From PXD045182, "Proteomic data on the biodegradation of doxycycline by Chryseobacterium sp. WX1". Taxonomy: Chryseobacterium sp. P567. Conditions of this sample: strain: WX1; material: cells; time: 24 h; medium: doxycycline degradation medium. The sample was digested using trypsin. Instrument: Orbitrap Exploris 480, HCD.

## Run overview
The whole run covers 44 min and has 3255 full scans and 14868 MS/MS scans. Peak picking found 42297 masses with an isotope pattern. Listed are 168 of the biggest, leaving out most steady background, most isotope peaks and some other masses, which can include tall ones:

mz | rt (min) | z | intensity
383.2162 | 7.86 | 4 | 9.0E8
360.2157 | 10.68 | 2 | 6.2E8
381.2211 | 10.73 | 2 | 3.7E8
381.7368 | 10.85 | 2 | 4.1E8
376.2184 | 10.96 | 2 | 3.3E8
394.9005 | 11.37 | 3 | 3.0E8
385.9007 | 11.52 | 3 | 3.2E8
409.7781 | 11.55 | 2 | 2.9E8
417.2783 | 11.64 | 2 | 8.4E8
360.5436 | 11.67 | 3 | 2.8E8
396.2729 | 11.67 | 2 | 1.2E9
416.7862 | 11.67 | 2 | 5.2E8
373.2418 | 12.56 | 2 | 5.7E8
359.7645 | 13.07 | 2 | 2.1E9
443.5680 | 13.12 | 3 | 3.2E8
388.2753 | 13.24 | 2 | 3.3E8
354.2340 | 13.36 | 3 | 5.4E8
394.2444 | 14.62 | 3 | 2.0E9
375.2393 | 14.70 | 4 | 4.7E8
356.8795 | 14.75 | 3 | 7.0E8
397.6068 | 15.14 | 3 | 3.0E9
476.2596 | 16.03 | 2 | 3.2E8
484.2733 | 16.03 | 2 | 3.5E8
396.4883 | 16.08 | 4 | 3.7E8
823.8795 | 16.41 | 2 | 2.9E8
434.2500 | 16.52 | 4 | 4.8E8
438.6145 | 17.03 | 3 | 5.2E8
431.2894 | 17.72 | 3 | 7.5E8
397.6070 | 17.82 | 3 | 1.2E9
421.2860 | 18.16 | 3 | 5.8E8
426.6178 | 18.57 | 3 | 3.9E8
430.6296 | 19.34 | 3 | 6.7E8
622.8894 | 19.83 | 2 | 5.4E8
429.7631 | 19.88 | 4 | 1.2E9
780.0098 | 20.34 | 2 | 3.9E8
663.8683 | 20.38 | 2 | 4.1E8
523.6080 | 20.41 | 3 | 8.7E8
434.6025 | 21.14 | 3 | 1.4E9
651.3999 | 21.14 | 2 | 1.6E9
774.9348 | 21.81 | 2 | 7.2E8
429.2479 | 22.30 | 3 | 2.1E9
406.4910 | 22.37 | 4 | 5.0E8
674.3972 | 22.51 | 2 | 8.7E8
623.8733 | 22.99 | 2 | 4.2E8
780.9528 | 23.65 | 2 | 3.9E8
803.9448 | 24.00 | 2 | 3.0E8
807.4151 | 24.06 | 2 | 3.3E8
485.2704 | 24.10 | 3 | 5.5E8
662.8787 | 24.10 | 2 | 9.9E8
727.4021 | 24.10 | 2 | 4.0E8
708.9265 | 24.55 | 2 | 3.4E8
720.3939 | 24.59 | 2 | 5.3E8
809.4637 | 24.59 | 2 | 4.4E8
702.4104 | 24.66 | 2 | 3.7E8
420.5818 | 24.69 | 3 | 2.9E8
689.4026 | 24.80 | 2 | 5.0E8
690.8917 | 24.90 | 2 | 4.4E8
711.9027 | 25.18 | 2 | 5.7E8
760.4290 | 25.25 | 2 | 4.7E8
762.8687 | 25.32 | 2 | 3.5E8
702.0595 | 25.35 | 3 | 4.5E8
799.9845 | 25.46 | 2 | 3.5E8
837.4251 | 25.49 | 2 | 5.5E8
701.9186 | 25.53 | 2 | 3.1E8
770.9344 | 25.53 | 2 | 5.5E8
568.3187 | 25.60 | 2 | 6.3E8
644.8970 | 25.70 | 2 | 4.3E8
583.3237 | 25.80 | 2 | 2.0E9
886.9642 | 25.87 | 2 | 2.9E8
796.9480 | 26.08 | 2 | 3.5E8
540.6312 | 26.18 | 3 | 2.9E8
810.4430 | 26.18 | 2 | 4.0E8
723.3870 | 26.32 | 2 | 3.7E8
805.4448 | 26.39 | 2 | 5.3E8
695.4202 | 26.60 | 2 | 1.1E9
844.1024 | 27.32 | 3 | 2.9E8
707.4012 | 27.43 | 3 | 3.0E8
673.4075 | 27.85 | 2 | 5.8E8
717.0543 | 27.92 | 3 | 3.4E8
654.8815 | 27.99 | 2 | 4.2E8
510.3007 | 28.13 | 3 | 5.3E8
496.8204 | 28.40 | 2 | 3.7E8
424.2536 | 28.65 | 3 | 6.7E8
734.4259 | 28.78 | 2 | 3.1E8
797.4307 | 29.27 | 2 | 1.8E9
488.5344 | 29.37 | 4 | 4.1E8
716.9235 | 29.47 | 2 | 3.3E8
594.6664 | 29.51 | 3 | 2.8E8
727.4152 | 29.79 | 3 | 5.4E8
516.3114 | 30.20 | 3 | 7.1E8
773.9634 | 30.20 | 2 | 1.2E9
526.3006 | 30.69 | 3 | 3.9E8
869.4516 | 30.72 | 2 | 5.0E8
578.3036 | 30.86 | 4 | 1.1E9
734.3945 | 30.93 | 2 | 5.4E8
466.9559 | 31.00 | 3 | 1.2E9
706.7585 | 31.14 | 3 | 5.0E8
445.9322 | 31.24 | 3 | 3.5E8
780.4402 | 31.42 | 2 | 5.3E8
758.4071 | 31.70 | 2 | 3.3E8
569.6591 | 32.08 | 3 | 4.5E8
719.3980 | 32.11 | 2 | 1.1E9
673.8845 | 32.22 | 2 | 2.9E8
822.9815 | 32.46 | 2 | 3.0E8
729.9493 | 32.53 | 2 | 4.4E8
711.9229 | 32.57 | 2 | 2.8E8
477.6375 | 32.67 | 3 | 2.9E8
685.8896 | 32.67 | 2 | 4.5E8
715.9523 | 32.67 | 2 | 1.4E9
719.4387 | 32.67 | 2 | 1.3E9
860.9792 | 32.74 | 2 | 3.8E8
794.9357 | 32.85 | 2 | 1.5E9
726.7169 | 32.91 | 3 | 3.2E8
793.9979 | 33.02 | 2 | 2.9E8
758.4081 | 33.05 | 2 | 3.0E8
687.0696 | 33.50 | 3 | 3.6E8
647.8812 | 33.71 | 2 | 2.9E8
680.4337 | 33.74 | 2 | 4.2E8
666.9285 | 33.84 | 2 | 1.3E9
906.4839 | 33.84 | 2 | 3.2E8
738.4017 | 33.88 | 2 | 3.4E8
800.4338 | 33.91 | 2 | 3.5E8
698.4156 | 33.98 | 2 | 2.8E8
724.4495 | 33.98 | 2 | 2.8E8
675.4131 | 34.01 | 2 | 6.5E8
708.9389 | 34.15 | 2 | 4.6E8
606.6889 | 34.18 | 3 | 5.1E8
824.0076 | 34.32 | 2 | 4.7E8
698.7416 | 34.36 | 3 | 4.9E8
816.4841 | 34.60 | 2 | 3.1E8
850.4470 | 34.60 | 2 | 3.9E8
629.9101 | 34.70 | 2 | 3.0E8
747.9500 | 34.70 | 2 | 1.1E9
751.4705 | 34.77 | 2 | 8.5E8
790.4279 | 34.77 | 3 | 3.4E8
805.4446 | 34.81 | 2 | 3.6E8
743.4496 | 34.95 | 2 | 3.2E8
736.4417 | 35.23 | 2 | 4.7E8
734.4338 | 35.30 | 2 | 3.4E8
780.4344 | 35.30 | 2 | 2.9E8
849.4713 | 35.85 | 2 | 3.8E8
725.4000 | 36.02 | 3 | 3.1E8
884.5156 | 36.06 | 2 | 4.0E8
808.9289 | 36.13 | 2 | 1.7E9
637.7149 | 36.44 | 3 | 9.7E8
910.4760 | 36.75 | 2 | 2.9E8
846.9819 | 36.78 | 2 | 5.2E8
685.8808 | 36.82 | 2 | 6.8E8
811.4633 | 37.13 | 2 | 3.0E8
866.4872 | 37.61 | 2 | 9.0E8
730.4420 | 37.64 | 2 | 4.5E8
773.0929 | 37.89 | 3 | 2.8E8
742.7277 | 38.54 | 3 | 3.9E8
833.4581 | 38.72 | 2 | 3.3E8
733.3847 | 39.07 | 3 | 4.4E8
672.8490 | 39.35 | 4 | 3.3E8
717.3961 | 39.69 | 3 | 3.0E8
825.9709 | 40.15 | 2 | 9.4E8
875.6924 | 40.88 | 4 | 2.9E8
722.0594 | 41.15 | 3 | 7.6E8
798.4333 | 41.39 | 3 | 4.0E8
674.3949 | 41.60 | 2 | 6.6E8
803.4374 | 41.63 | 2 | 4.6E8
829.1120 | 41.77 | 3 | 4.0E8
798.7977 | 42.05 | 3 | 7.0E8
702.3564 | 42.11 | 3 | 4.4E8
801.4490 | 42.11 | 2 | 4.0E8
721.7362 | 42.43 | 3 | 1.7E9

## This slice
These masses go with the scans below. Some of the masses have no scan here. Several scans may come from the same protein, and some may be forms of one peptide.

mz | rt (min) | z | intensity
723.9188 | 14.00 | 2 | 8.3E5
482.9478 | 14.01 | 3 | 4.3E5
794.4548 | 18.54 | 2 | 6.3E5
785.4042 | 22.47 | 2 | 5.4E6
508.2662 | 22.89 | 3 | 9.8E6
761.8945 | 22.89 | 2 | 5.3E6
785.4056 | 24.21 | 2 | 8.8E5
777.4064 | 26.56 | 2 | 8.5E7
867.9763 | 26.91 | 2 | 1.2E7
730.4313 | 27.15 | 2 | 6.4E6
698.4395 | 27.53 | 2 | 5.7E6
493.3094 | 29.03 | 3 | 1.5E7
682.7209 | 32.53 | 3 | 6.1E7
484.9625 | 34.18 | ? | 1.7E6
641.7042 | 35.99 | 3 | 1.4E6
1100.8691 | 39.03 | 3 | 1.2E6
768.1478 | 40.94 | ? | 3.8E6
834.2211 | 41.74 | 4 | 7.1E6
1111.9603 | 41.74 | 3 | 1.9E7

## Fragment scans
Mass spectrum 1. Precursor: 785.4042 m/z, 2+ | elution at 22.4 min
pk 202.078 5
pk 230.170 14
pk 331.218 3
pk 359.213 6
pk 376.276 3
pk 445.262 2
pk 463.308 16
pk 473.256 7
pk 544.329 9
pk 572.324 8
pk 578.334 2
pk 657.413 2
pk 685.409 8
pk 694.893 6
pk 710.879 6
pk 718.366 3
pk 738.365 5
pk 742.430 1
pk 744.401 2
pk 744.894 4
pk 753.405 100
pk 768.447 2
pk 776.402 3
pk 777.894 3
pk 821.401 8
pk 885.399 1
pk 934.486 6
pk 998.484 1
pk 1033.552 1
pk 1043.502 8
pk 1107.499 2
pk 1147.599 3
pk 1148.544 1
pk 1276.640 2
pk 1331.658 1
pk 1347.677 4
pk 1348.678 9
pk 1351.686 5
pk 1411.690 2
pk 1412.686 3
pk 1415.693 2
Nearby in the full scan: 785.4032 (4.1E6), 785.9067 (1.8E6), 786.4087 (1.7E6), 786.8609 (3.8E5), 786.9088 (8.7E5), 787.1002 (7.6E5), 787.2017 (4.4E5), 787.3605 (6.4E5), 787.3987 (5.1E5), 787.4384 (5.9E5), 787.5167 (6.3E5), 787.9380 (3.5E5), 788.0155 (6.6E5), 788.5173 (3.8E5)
Annotated peaks:
230.170  intact tag
331.218  a1
359.213  b1
376.276  y1
445.262  a2
463.308  y2
473.256  b2
544.329  a3
572.324  b3
578.334  y3
657.413  a4
685.409  b4
738.365  y4
753.405  precursor-CH4SO++
768.447  b5-CH4SO
776.402  precursor-H2O++
821.401  y5-CH4SO
885.399  y5
934.486  y6-CH4SO
998.484  y6
1033.552  y7-CH4SO
1043.502  b7-CH4SO
1107.499  b7
1147.599  y8-CH4SO
Possible peptides:
  [TMT6plex]-ENVLM[Oxidation]C[Carbamidomethyl]DSK[TMT6plex], 99%
From: NADP-dependent malic enzyme (EU348_20275, A0A411DSP2, Chryseobacterium indologenes)

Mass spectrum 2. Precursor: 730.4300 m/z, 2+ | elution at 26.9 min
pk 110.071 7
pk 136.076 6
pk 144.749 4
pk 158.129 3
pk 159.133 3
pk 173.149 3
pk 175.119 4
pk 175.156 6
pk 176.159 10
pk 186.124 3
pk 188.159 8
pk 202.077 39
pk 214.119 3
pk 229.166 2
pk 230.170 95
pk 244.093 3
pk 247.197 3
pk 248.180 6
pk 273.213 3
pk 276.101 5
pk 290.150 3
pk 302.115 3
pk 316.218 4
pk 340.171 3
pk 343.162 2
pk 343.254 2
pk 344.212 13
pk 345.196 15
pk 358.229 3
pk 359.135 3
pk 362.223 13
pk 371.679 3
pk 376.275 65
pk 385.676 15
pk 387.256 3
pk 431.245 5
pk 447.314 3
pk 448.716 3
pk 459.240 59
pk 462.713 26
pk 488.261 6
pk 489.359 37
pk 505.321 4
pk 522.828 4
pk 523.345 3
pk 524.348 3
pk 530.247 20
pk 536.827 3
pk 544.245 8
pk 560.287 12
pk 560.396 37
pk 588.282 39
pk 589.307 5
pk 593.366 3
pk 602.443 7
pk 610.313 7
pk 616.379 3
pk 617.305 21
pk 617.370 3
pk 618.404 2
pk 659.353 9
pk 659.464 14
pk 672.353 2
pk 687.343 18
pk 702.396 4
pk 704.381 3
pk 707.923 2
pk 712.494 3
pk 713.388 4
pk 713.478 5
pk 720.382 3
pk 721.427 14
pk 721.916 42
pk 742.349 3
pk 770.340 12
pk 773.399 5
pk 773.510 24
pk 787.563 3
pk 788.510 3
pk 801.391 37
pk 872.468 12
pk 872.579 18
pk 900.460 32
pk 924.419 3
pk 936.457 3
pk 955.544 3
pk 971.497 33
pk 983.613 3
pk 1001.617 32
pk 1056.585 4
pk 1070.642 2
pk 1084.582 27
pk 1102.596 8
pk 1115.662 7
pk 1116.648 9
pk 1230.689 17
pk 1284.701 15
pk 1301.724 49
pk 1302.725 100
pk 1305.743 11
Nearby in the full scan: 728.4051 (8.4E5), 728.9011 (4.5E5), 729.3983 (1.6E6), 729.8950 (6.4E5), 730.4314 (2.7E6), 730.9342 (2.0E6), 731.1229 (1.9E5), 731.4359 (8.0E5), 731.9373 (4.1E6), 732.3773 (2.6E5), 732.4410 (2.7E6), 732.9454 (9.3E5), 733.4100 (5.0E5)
Annotated peaks:
186.124  int. VN-CO
214.119  int. VN
230.170  intact tag
316.218  a1
343.162  int. EVN
344.212  b1
376.275  y1
387.256  y5++
431.245  a2
459.240  b2
489.359  y2
560.287  a3
560.396  y3
588.282  b3
659.464  y4
721.427  precursor-H2O++
721.916  precursor-NH3++
773.399  a5
773.510  y5
801.391  b5
872.468  a6
872.579  y6
900.460  b6
971.497  b7
983.613  y7-H2O
1001.617  y7
1056.585  a8
1084.582  b8
1116.648  y8
Possible peptides:
  [TMT6plex]-NN[Deamidated]EVNVALK[TMT6plex], 70%
  [TMT6plex]-N[Deamidated]NEVNVALK[TMT6plex], 30%
Localization is not certain.
From: TolC family protein (EG352_15455, A0A4U8VQS7, Chryseobacterium indologenes)

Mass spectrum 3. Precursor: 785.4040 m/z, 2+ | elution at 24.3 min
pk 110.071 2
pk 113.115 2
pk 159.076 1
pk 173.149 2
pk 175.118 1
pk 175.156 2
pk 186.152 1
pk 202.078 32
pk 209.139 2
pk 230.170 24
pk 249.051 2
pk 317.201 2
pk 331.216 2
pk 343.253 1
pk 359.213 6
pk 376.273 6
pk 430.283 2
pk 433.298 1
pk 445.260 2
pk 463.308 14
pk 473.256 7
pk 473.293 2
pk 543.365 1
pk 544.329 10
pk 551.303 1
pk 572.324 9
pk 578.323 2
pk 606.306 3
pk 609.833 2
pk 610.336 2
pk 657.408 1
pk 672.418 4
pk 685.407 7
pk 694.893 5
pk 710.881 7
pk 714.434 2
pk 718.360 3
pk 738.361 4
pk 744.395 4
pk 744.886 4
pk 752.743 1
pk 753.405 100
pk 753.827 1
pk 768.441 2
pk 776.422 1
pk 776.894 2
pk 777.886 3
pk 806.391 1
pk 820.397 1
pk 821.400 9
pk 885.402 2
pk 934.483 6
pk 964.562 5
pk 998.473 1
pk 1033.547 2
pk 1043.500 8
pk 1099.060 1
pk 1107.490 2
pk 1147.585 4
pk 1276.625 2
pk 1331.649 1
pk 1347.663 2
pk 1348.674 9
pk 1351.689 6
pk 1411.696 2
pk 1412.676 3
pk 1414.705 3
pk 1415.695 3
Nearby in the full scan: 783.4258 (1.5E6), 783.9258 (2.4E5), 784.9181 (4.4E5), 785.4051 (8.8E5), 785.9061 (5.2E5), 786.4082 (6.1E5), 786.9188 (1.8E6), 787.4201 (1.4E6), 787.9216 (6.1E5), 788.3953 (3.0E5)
Same precursor as scan 1, but 2 min later. The peaks in common include that scan's b4, b7, y1, y2, y3, y4, y5 and y6.
Annotated peaks:
230.170  intact tag
331.216  a1
359.213  b1
376.273  y1
445.260  a2
463.308  y2
473.256  b2
544.329  a3
572.324  b3
578.323  y3
606.306  y8++
657.408  a4
685.407  b4
738.361  y4
753.405  precursor-CH4SO++
768.441  b5-CH4SO
776.894  precursor-NH3++
821.400  y5-CH4SO
885.402  y5
934.483  y6-CH4SO
998.473  y6
1033.547  y7-CH4SO
1043.500  b7-CH4SO
1107.490  b7
Possible peptides:
  [TMT6plex]-ENVLM[Oxidation]C[Carbamidomethyl]DSK[TMT6plex], 99%
From: NADP-dependent malic enzyme (EU348_20275, A0A411DSP2, Chryseobacterium indologenes)

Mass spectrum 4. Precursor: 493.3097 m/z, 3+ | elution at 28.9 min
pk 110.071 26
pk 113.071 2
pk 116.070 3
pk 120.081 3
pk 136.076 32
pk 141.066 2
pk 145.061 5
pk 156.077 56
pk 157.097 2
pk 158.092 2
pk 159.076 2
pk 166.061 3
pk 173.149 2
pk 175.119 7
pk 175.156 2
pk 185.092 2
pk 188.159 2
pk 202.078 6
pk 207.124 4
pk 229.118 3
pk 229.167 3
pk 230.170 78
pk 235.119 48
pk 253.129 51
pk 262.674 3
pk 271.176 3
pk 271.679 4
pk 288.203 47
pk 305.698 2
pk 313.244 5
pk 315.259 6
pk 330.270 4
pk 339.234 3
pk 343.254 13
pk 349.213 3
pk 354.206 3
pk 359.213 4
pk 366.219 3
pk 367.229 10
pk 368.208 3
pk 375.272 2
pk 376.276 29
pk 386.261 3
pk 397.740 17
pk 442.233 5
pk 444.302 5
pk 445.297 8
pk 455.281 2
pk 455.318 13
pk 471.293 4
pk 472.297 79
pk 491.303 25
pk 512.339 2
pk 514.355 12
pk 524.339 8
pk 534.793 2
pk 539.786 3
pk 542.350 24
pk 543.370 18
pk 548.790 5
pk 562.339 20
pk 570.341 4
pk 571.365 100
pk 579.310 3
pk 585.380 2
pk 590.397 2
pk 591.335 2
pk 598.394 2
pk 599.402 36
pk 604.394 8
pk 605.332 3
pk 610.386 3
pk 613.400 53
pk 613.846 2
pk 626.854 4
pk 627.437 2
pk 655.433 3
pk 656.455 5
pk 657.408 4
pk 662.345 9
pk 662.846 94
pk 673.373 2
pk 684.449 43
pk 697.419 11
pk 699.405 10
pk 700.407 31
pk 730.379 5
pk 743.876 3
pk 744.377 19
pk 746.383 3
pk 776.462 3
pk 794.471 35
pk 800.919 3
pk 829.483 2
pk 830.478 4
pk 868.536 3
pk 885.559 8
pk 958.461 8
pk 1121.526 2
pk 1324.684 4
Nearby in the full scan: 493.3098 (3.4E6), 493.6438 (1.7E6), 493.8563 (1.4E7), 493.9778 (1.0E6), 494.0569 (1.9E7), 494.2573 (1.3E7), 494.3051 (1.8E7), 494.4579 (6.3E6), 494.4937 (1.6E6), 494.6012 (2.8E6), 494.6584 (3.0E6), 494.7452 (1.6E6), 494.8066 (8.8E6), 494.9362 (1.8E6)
Annotated peaks:
110.071  imm(H)
156.077  y1
157.097  int. PS-CO
185.092  int. PS
229.118  int. EV
230.170  intact tag
235.119  y2-H2O
253.129  y2
305.698  y3++
315.259  a1
343.254  b1
349.213  y4++
397.740  y5++
444.302  a2
445.297  int. SK[TMT6plex]
455.318  int. K[TMT6plex]P
472.297  b2
524.339  int. PSK[TMT6plex]-H2O
542.350  int. PSK[TMT6plex]
543.370  a3
571.365  b3
604.394  b7-H2O++
610.386  y3
613.400  b7++
655.433  int. IPSK[TMT6plex]
656.455  a4
684.449  b4
697.419  y4
776.462  y5-H2O
794.471  y5
868.536  b6
Possible peptides:
  [TMT6plex]-IEVIPSK[TMT6plex]PH, 99%
From: NADP-dependent malic enzyme (EU348_20275, A0A411DSP2, Chryseobacterium indologenes)

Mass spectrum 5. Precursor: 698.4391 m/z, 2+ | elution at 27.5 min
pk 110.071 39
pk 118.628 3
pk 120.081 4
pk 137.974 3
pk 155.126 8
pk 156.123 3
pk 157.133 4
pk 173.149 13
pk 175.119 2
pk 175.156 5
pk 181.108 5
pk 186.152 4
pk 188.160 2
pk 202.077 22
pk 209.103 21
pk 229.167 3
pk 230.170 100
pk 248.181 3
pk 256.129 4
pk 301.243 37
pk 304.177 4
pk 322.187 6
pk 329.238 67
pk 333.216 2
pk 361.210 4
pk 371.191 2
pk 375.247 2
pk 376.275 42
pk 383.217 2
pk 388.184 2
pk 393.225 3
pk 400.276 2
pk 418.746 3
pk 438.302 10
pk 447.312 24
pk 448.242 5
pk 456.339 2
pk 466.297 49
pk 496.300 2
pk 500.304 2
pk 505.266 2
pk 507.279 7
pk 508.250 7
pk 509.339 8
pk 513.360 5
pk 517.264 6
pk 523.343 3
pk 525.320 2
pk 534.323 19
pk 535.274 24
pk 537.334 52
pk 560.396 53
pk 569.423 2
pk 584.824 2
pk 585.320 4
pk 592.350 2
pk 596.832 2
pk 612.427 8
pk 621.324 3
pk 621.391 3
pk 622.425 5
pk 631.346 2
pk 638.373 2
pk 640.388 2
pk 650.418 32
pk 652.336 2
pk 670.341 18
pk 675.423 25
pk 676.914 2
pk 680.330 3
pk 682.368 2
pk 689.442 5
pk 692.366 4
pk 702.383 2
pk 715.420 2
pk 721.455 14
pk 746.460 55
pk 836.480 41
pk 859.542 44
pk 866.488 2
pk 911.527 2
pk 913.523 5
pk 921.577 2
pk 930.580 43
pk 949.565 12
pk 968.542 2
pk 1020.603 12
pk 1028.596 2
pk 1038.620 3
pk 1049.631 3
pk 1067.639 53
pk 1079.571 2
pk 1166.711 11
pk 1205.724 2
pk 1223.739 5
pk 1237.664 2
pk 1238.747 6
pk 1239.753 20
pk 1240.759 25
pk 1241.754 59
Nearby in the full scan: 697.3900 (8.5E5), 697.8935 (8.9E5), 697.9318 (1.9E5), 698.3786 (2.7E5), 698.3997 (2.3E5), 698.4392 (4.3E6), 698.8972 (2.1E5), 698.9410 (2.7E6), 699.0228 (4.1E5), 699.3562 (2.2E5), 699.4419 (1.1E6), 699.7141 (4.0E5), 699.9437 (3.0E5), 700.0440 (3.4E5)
Annotated peaks:
110.071  imm(H)
181.108  int. HA-CO
209.103  int. HA
230.170  intact tag
301.243  a1
322.187  int. HAI
329.238  b1
371.191  int. AIAD
376.275  y1
393.225  int. HAIA
418.746  b6++
438.302  a2
447.312  y2
466.297  b2
509.339  a3
525.320  y8-H2O++
534.323  y8++
537.334  b3
560.396  y3
622.425  a4
650.418  b4
675.423  y4
721.455  b5
746.460  y5
836.480  b6
859.542  y6
921.577  a7
930.580  y7
949.565  b7
1020.603  b8
1049.631  y8-H2O
1067.639  y8
Possible peptides:
  [TMT6plex]-VHAIADLAK[TMT6plex], 99%
From: NADP-dependent malic enzyme (EU348_20275, A0A411DSP2, Chryseobacterium indologenes)

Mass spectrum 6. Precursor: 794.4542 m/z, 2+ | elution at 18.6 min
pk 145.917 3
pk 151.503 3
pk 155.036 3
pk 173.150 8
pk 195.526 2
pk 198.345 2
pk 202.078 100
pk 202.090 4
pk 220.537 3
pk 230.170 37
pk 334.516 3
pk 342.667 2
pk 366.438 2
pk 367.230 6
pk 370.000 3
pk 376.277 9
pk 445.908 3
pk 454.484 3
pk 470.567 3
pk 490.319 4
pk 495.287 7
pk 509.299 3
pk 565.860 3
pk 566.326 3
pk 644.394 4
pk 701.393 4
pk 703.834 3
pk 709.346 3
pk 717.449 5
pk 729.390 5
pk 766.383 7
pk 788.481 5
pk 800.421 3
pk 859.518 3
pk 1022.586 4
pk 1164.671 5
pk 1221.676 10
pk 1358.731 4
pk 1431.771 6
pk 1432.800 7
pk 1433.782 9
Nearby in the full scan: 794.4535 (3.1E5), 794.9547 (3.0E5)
Annotated peaks:
230.170  intact tag
367.230  b1
376.277  y1
490.319  y2
495.287  b3
566.326  b4
701.393  a5
717.449  y4
729.390  b5
788.481  y5
800.421  b6
859.518  y6
1022.586  y7
1164.671  y9
1221.676  y10
Possible peptides:
  [TMT6plex]-HGAAYAANLNK[TMT6plex], 99%
From: Superoxide dismutase (EG352_16895, A0A1Z3W7F0, Chryseobacterium indologenes)

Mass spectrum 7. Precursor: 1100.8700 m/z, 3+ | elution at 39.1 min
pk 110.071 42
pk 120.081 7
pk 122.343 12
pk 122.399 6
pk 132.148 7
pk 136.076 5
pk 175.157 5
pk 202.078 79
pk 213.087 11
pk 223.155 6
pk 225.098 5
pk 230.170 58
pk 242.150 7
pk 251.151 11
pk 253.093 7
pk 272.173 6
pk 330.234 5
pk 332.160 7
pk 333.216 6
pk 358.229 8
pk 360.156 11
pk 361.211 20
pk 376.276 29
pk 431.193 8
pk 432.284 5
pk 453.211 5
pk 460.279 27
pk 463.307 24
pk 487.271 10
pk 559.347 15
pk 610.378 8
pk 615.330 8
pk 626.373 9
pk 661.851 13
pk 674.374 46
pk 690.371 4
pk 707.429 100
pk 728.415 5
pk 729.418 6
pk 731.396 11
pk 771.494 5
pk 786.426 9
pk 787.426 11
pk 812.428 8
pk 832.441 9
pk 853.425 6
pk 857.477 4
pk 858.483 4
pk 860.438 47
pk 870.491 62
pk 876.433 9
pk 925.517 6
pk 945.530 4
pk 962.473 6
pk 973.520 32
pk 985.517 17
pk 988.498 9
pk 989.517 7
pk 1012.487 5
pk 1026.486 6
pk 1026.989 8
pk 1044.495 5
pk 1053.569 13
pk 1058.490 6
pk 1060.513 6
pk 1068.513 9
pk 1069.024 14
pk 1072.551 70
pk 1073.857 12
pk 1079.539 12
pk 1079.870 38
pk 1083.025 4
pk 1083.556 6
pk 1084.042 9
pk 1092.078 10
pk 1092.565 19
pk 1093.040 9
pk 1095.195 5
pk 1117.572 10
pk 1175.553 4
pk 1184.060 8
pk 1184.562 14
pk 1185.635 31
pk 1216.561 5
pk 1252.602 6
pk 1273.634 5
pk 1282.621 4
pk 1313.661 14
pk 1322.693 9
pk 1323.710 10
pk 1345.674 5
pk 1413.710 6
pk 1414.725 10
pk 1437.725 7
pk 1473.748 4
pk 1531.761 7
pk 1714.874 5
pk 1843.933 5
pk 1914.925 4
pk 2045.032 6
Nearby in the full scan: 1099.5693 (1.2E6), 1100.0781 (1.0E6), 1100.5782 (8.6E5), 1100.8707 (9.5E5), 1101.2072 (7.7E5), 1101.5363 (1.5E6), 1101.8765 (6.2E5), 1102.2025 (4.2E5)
Annotated peaks:
110.071  imm(H)
120.081  imm(F)
136.076  imm(Y)
213.087  int. PD
223.155  y2-H2O++
225.098  int. DH-CO
230.170  intact tag
242.150  int. IQ
251.151  int. HL
253.093  int. DH
332.160  int. PFS
333.216  a1
360.156  int. PDF
361.211  b1
376.276  y1
431.193  int. PDFA
432.284  a2
453.211  int. SDHL
460.279  b2
463.307  y2
559.347  b3
610.378  y3
661.851  y9++
674.374  b4
707.429  y4
731.396  b5
832.441  a6
860.438  b6
870.491  y5
945.530  a7
973.520  b7
985.517  y6
1058.490  b17++
1072.551  y7
1095.195  precursor-NH3+++
1185.635  y8
1313.661  b10
1322.693  y9
1437.725  y10
1531.761  b12
Possible peptides:
  [TMT6plex]-MVVDGEIQPDFAMNSDHLSDYPFSK[TMT6plex], 85%

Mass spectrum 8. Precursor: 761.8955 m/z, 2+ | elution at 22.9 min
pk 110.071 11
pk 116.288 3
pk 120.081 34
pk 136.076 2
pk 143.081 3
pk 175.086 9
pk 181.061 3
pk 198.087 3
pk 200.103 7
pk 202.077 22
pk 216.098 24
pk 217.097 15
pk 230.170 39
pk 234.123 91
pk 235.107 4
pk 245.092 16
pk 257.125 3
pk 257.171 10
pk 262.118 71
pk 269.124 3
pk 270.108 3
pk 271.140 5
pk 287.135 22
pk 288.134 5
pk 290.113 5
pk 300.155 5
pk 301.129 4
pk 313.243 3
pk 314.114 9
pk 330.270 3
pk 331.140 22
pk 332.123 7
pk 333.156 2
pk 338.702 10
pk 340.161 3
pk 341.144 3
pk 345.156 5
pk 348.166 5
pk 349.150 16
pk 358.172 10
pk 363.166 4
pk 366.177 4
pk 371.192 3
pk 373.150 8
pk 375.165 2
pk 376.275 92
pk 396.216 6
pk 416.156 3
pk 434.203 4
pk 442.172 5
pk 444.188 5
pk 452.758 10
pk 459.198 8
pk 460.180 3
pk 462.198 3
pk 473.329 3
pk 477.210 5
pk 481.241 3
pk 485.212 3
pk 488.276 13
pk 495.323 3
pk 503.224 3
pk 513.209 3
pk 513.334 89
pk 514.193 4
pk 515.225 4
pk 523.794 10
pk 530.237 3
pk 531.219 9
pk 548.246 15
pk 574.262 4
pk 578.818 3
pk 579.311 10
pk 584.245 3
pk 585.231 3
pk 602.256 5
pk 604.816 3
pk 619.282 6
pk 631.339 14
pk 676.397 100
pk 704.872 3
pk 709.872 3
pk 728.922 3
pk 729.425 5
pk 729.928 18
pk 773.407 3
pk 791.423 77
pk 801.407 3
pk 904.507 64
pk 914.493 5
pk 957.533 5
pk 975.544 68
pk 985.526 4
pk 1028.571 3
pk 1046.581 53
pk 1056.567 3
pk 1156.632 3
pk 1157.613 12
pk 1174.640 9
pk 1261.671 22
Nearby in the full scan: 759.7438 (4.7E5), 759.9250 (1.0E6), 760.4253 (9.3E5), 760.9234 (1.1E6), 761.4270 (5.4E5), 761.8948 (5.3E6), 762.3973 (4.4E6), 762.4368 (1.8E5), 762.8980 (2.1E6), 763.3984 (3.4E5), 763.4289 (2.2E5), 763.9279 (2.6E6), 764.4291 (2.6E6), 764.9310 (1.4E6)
Annotated peaks:
110.071  imm(H)
120.081  imm(F)
136.076  imm(Y)
143.081  int. AA
198.087  int. SQ-H2O
200.103  int. QA
216.098  int. SQ
217.097  int. FS-H2O
230.170  intact tag
234.123  a2
235.107  int. FS
245.092  b2-NH3
262.118  b2
269.124  int. SQA-H2O
271.140  int. QAA
287.135  int. SQA
300.155  int. ALD
301.129  int. YH
331.140  b3-H2O
332.123  b3-NH3
345.156  int. FSQ-H2O
349.150  b3
358.172  int. SQAA
363.166  int. FSQ
371.192  int. AALD
376.275  y1
416.156  int. DYH
434.203  int. FSQA
452.758  y5++
459.198  b4-H2O
460.180  b4-NH3
477.210  b4
488.276  y6++
495.323  y2-H2O
513.334  y2
523.794  y7++
530.237  b5-H2O
531.219  b5-NH3
548.246  b5
574.262  b10++
578.818  y8-H2O++
579.311  y8-NH3++
602.256  b6-NH3
619.282  b6
631.339  y9++
676.397  y3
704.872  y10++
773.407  y4-H2O
791.423  y4
904.507  y5
957.533  y6-H2O
975.544  y6
1028.571  y7-H2O
1046.581  y7
1156.632  y8-H2O
1157.613  y8-NH3
1174.640  y8
1261.671  y9
Possible peptides:
  NFSQAALDYHK[TMT6plex], 99%
From: NADP-dependent malic enzyme (EU348_20275, A0A411DSP2, Chryseobacterium indologenes)

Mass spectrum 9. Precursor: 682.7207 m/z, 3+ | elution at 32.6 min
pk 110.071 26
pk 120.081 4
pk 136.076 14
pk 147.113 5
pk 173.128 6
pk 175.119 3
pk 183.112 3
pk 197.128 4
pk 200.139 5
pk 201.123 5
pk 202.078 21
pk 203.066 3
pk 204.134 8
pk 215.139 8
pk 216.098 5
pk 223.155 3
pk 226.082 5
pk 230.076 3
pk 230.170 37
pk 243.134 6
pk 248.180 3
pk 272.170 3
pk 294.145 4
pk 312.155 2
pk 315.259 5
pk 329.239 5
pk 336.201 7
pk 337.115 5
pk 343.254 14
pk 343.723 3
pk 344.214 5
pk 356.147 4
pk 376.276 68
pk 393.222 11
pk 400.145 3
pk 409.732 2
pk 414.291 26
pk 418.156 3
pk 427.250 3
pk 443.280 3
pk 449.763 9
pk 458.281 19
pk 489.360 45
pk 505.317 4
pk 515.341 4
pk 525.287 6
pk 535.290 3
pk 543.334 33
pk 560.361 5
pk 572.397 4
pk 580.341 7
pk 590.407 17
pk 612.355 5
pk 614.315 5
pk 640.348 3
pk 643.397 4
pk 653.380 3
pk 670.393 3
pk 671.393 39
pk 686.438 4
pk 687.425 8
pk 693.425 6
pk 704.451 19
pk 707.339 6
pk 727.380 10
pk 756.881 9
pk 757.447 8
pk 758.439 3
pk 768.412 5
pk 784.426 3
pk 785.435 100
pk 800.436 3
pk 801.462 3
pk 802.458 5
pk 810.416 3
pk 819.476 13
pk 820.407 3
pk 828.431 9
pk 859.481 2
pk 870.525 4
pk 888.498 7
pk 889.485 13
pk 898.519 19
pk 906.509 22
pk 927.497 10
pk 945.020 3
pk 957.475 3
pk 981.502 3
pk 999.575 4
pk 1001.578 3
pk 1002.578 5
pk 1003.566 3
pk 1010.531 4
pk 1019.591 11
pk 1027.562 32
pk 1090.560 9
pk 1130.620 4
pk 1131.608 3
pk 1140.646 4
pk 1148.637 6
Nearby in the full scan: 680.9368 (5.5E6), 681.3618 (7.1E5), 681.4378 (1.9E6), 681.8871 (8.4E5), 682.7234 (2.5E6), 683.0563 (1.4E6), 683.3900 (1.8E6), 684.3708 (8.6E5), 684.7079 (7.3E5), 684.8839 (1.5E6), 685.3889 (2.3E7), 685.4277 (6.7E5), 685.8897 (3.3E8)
Annotated peaks:
173.128  int. LS-CO
183.112  int. LS-H2O
197.128  int. TL-H2O
201.123  int. LS
203.066  int. SD
215.139  int. TL
216.098  int. NT
230.076  int. DN
230.170  intact tag
243.134  int. IE
315.259  a1
343.254  b1
343.723  y4-H2O++
344.214  y4-NH3++
376.276  y1
414.291  b2
418.156  int. SDNT
489.360  y2
515.341  a3
543.334  b3
572.397  y3-H2O
590.407  y3
643.397  a4
653.380  b4-H2O
671.393  b4
686.438  y4-H2O
687.425  y4-NH3
704.451  y4
768.412  b5-NH3
785.435  b5
801.462  y5-H2O
802.458  y5-NH3
819.476  y5
870.525  a6
888.498  y6-H2O
889.485  y6-NH3
898.519  b6
906.509  y6
1001.578  y7-H2O
1010.531  b7-NH3
1019.591  y7
1027.562  b7
1130.620  y8-H2O
1131.608  y8-NH3
1140.646  b8
1148.637  y8
Possible peptides:
  [TMT6plex]-IAEQNIELSDNTLK[TMT6plex], 99%
From: TolC family protein (EG352_15455, A0A4U8VQS7, Chryseobacterium indologenes)

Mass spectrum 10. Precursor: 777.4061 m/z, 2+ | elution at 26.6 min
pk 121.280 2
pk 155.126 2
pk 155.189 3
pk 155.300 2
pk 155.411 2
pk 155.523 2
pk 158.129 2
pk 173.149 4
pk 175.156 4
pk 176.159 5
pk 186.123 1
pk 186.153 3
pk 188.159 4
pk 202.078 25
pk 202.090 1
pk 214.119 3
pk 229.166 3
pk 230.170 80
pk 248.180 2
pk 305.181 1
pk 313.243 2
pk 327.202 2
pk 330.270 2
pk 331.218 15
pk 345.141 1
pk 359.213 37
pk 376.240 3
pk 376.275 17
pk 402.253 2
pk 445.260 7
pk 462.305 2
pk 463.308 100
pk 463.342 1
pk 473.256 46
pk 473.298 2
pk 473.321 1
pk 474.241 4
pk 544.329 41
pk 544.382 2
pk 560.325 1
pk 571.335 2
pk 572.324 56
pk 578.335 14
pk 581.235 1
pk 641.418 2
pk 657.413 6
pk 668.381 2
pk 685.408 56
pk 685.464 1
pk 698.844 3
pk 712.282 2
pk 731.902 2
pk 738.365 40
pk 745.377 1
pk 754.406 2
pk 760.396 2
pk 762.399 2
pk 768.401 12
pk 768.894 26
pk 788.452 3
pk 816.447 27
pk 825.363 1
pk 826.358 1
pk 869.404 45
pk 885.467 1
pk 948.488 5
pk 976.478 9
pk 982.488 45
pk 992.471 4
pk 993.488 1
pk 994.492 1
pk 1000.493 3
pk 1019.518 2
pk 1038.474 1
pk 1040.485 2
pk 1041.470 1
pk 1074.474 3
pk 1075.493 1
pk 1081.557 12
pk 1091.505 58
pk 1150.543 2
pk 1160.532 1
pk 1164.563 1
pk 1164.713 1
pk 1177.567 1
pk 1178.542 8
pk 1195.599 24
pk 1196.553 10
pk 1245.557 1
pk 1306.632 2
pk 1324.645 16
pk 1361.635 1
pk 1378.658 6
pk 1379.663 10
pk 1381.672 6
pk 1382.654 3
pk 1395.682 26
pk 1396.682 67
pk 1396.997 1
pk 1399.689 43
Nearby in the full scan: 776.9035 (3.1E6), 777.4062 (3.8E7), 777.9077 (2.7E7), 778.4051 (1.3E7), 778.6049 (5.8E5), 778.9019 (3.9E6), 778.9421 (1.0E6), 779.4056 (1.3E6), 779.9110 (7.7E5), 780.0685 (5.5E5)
Compared with scan 3, the neutral mass is about 16.00 Da lighter. The peaks in common include that scan's b1, b2, b3, b4, y1, y2, y3 and y4. Shifted by that mass: scan 3's b7 to 1091.505, y5 to 869.404, y6 to 982.488.
Annotated peaks:
186.123  int. NV-CO
214.119  int. NV
230.170  intact tag
327.202  int. NVL
331.218  a1
359.213  b1
376.275  y1
445.260  a2
463.308  y2
473.256  b2
544.329  a3
560.325  y3-H2O
572.324  b3
578.335  y3
657.413  a4
668.381  b4-NH3
685.408  b4
738.365  y4
768.401  precursor-H2O++
768.894  precursor-NH3++
788.452  a5
816.447  b5
869.404  y5
948.488  a6
976.478  b6
982.488  y6
1074.474  b7-NH3
1081.557  y7
1091.505  b7
1150.543  a8
1160.532  b8-H2O
1178.542  b8
1195.599  y8
Possible peptides:
  [TMT6plex]-ENVLMC[Carbamidomethyl]DSK[TMT6plex], 99%
From: NADP-dependent malic enzyme (EU348_20275, A0A411DSP2, Chryseobacterium indologenes)

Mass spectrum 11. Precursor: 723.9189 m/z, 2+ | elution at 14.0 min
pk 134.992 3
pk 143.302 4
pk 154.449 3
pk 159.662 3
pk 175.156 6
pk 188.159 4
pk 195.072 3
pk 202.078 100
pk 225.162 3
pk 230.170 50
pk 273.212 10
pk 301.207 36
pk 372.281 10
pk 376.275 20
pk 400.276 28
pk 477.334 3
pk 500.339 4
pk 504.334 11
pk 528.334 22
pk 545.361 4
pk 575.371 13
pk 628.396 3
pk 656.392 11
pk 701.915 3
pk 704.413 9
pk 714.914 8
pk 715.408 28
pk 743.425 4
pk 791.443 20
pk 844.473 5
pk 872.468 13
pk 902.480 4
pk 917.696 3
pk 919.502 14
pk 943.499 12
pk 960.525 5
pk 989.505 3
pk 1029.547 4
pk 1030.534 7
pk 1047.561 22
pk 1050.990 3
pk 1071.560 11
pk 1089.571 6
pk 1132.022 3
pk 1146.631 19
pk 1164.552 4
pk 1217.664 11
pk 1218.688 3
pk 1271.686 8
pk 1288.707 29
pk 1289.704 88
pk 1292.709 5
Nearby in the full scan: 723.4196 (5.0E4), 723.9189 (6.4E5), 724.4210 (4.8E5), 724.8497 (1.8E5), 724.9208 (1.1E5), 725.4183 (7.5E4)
Annotated peaks:
230.170  intact tag
273.212  a1
301.207  b1
372.281  a2
376.275  y1
400.276  b2
500.339  a3
504.334  y2
528.334  b3
575.371  y3
628.396  a4
656.392  b4
704.413  y4
714.914  precursor-H2O++
715.408  precursor-NH3++
743.425  b5
791.443  y5
844.473  a6
872.468  b6
902.480  y6-NH3
919.502  y6
943.499  b7
1029.547  y7-H2O
1030.534  y7-NH3
1047.561  y7
1071.560  b8
1146.631  y8
Possible peptides:
  [TMT6plex]-AVQQSEAQK[TMT6plex], 99%
From: TolC family protein (EG352_15455, A0A4U8VQS7, Chryseobacterium indologenes)

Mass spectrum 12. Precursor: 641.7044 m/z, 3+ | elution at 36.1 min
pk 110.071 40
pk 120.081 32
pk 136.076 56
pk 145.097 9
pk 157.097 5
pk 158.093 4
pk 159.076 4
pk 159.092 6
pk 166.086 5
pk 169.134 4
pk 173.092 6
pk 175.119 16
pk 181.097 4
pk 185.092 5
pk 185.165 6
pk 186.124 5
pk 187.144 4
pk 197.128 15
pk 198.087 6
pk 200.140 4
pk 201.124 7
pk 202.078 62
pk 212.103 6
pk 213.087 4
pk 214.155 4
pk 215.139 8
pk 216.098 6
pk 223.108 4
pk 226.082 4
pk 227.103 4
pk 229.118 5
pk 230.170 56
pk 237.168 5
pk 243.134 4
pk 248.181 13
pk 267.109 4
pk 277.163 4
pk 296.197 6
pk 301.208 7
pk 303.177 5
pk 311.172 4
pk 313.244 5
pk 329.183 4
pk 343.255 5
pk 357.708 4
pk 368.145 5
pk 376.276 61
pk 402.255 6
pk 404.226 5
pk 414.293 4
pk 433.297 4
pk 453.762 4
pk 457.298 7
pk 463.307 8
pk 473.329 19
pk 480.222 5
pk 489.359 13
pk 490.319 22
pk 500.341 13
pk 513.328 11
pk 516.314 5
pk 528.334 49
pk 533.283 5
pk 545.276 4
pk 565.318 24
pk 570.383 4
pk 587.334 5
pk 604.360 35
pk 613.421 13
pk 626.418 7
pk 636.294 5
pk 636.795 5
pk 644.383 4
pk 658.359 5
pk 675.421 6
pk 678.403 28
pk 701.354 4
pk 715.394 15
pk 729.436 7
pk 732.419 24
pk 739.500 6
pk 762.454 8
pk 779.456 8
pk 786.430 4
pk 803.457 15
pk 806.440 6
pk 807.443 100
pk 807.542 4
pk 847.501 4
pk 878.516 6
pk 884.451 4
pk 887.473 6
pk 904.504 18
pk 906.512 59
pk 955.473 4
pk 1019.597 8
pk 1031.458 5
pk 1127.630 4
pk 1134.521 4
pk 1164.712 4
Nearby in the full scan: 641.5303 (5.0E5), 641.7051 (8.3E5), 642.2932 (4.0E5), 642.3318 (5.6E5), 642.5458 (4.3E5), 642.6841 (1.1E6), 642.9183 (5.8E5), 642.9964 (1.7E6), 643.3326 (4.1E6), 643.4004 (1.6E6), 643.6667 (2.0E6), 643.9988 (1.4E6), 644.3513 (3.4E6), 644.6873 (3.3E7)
Annotated peaks:
136.076  imm(Y)
145.097  int. TA-CO
173.092  int. TA
187.144  int. IT-CO
197.128  int. IT-H2O
201.124  int. EV-CO
215.139  int. IT
229.118  int. EV
230.170  intact tag
243.134  int. LE
301.208  b1
376.276  y1
402.255  b2
490.319  y2
565.318  b3
587.334  y3-NH3
604.360  y3
678.403  b4
715.394  y4-NH3
732.419  y4
786.430  y5-NH3
803.457  y5
807.443  b5
878.516  a6
887.473  y6-NH3
904.504  y6
906.512  b6
1019.597  b7
Possible peptides:
  [TMT6plex]-ATYLEVITAQNNK[TMT6plex], 99%
From: TolC family protein (EG352_15455, A0A4U8VQS7, Chryseobacterium indologenes)

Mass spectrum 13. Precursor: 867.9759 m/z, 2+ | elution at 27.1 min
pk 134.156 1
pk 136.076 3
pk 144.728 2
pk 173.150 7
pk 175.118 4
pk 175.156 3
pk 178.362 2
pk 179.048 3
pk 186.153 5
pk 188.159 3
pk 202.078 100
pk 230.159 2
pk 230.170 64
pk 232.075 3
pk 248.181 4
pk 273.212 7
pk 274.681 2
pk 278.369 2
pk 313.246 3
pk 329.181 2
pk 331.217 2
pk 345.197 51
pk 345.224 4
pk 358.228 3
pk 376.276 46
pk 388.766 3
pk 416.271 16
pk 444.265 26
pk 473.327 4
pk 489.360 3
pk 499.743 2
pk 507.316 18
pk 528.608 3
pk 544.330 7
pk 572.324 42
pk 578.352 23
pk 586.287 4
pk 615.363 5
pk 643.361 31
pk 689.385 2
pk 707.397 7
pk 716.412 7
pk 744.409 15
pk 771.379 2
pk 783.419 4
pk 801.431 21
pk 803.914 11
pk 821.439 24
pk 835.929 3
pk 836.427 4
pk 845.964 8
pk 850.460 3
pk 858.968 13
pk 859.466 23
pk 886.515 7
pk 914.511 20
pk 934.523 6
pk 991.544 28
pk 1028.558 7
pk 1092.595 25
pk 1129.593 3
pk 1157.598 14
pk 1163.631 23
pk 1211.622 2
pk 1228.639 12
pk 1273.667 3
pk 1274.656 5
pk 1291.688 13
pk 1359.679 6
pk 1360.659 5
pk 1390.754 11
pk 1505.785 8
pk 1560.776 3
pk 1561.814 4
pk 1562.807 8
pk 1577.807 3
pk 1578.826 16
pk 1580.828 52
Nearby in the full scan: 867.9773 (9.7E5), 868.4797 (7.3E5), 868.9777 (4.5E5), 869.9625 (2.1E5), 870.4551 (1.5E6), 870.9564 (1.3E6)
Annotated peaks:
230.170  intact tag
345.197  b1
376.276  y1
416.271  a2
444.265  b2
507.316  y2
544.330  a3
572.324  b3
578.352  y3
615.363  a4
643.361  b4
689.385  y4-H2O
707.397  y4
716.412  a5
744.409  b5
783.419  b6-H2O
801.431  b6
821.439  y5
858.968  precursor-H2O++
859.466  precursor-NH3++
886.515  a7
914.511  b7
934.523  y6
991.544  y7
1028.558  b8
1092.595  y8
1157.598  b9
1163.631  y9
1228.639  b10
1273.667  y10-H2O
1274.656  y10-NH3
1291.688  y10
1359.679  b11
1390.754  y11
Possible peptides:
  [TMT6plex]-DVQATGINEAMK[TMT6plex], 99%
From: NADP-dependent malic enzyme (EU348_20275, A0A411DSP2, Chryseobacterium indologenes)

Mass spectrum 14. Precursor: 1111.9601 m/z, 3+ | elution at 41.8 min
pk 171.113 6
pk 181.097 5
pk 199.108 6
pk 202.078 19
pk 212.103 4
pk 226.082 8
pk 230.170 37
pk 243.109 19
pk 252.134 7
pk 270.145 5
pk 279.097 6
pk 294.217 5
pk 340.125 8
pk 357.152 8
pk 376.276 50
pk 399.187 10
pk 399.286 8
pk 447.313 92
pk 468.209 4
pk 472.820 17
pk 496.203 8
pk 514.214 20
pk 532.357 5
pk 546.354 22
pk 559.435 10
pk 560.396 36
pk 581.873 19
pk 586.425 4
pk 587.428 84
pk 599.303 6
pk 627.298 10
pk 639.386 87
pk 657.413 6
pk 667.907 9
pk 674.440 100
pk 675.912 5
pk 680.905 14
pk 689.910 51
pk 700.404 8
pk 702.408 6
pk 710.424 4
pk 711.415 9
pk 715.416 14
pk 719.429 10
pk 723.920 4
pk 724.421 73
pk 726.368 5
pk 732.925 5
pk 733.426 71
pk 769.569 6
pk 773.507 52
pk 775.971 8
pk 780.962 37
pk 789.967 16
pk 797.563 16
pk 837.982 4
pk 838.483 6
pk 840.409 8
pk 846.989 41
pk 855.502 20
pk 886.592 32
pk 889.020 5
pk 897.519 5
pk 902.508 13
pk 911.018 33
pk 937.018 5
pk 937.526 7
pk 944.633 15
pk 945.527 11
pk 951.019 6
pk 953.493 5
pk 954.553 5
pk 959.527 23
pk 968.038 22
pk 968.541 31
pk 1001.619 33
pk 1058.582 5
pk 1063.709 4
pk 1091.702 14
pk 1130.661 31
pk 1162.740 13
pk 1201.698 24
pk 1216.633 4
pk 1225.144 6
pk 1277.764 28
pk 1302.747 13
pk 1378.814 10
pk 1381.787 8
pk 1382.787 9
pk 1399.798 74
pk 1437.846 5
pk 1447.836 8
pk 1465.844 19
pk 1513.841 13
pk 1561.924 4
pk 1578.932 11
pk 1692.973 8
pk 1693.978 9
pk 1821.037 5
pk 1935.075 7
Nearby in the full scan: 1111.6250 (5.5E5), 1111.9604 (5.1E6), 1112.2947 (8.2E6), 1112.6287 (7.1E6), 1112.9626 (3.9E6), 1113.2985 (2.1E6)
Annotated peaks:
171.113  int. PT-CO
181.097  int. PT-H2O
199.108  int. PT
212.103  int. NP
230.170  intact tag
243.109  int. NQ
252.134  int. PTA-H2O
270.145  int. PTA
294.217  b1++
357.152  int. NQN
376.276  y1
399.187  int. PTAE
399.286  b3++
447.313  y2
472.820  b4++
514.214  int. PTAED
546.354  b5++
559.435  a1
560.396  y3
581.873  b6++
587.428  b1
627.298  int. PTAEDL
639.386  b7++
657.413  y4-NH3
674.440  y4
680.905  b8-H2O++
689.910  b8++
700.404  y11++
724.421  b9-H2O++
733.426  b9++
769.569  a3
773.507  y5
780.962  b10-H2O++
789.967  b10++
797.563  b3
837.982  b11-H2O++
838.483  b11-NH3++
846.989  b11++
886.592  y6
902.508  b12-NH3++
911.018  b12++
944.633  b4
959.527  b13-NH3++
968.038  b13++
968.541  b13++ 13C
1001.619  y7
1058.582  b15-NH3++
1063.709  a5
1091.702  b5
1130.661  y8
1162.740  b6
1201.698  y9
1277.764  b7
1302.747  y10
1378.814  b8
1381.787  y11-H2O
1382.787  y11-H2O 13C
1399.798  y11
1437.846  a9
1447.836  b9-H2O
1465.844  b9
1513.841  y12
1578.932  b10
1692.973  b11
1693.978  b11 13C
1821.037  b12
1935.075  b13
Possible peptides:
  [TMT6plex]-K[TMT6plex]PIFFADTSINQNPTAEDLVNIAK[TMT6plex], 99%
From: NADP-dependent malic enzyme (EU348_20275, A0A411DSP2, Chryseobacterium indologenes)

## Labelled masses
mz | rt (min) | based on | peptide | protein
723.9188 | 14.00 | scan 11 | [TMT6plex]-AVQQSEAQK[TMT6plex] | TolC family protein (A0A4U8VQS7)
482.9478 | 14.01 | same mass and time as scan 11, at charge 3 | [TMT6plex]-AVQQSEAQK[TMT6plex] | TolC family protein (A0A4U8VQS7)
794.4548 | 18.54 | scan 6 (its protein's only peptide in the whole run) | [TMT6plex]-HGAAYAANLNK[TMT6plex] | Superoxide dismutase (A0A1Z3W7F0) (rests on one peptide)
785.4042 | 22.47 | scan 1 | [TMT6plex]-ENVLM[Oxidation]C[Carbamidomethyl]DSK[TMT6plex] | NADP-dependent malic enzyme (A0A411DSP2)
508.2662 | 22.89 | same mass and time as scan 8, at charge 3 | NFSQAALDYHK[TMT6plex] | NADP-dependent malic enzyme (A0A411DSP2)
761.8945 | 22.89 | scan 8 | NFSQAALDYHK[TMT6plex] | NADP-dependent malic enzyme (A0A411DSP2)
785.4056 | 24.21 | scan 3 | [TMT6plex]-ENVLM[Oxidation]C[Carbamidomethyl]DSK[TMT6plex] | NADP-dependent malic enzyme (A0A411DSP2)
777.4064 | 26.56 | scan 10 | [TMT6plex]-ENVLMC[Carbamidomethyl]DSK[TMT6plex] | NADP-dependent malic enzyme (A0A411DSP2)
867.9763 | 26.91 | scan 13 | [TMT6plex]-DVQATGINEAMK[TMT6plex] | NADP-dependent malic enzyme (A0A411DSP2)
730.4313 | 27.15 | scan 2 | [TMT6plex]-NN[Deamidated]EVNVALK[TMT6plex] (site uncertain) | TolC family protein (A0A4U8VQS7)
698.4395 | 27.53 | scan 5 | [TMT6plex]-VHAIADLAK[TMT6plex] | NADP-dependent malic enzyme (A0A411DSP2)
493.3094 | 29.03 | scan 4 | [TMT6plex]-IEVIPSK[TMT6plex]PH | NADP-dependent malic enzyme (A0A411DSP2)
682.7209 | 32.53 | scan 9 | [TMT6plex]-IAEQNIELSDNTLK[TMT6plex] | TolC family protein (A0A4U8VQS7)
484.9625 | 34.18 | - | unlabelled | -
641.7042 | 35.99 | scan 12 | [TMT6plex]-ATYLEVITAQNNK[TMT6plex] | TolC family protein (A0A4U8VQS7)
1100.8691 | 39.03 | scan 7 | [TMT6plex]-MVVDGEIQPDFAMNSDHLSDYPFSK[TMT6plex] | -
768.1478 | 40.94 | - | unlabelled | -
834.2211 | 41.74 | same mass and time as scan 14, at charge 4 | [TMT6plex]-K[TMT6plex]PIFFADTSINQNPTAEDLVNIAK[TMT6plex] | NADP-dependent malic enzyme (A0A411DSP2)
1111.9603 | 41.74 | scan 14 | [TMT6plex]-K[TMT6plex]PIFFADTSINQNPTAEDLVNIAK[TMT6plex] | NADP-dependent malic enzyme (A0A411DSP2)

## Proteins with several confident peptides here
- Scans 1, 3, 4, 5, 8, 10, 13 and 14: 6 peptides of NADP-dependent malic enzyme (EU348_20275, A0A411DSP2, Chryseobacterium indologenes). These scans cover residues 11-21, 28-36, 221-229, 338-349, 353-361 and 594-617 of its 761 residues.
- Scans 2, 9, 11 and 12: 4 peptides of TolC family protein (EG352_15455, A0A4U8VQS7, Chryseobacterium indologenes). These scans cover residues 74-82, 196-209, 224-232 and 429-441 of its 471 residues.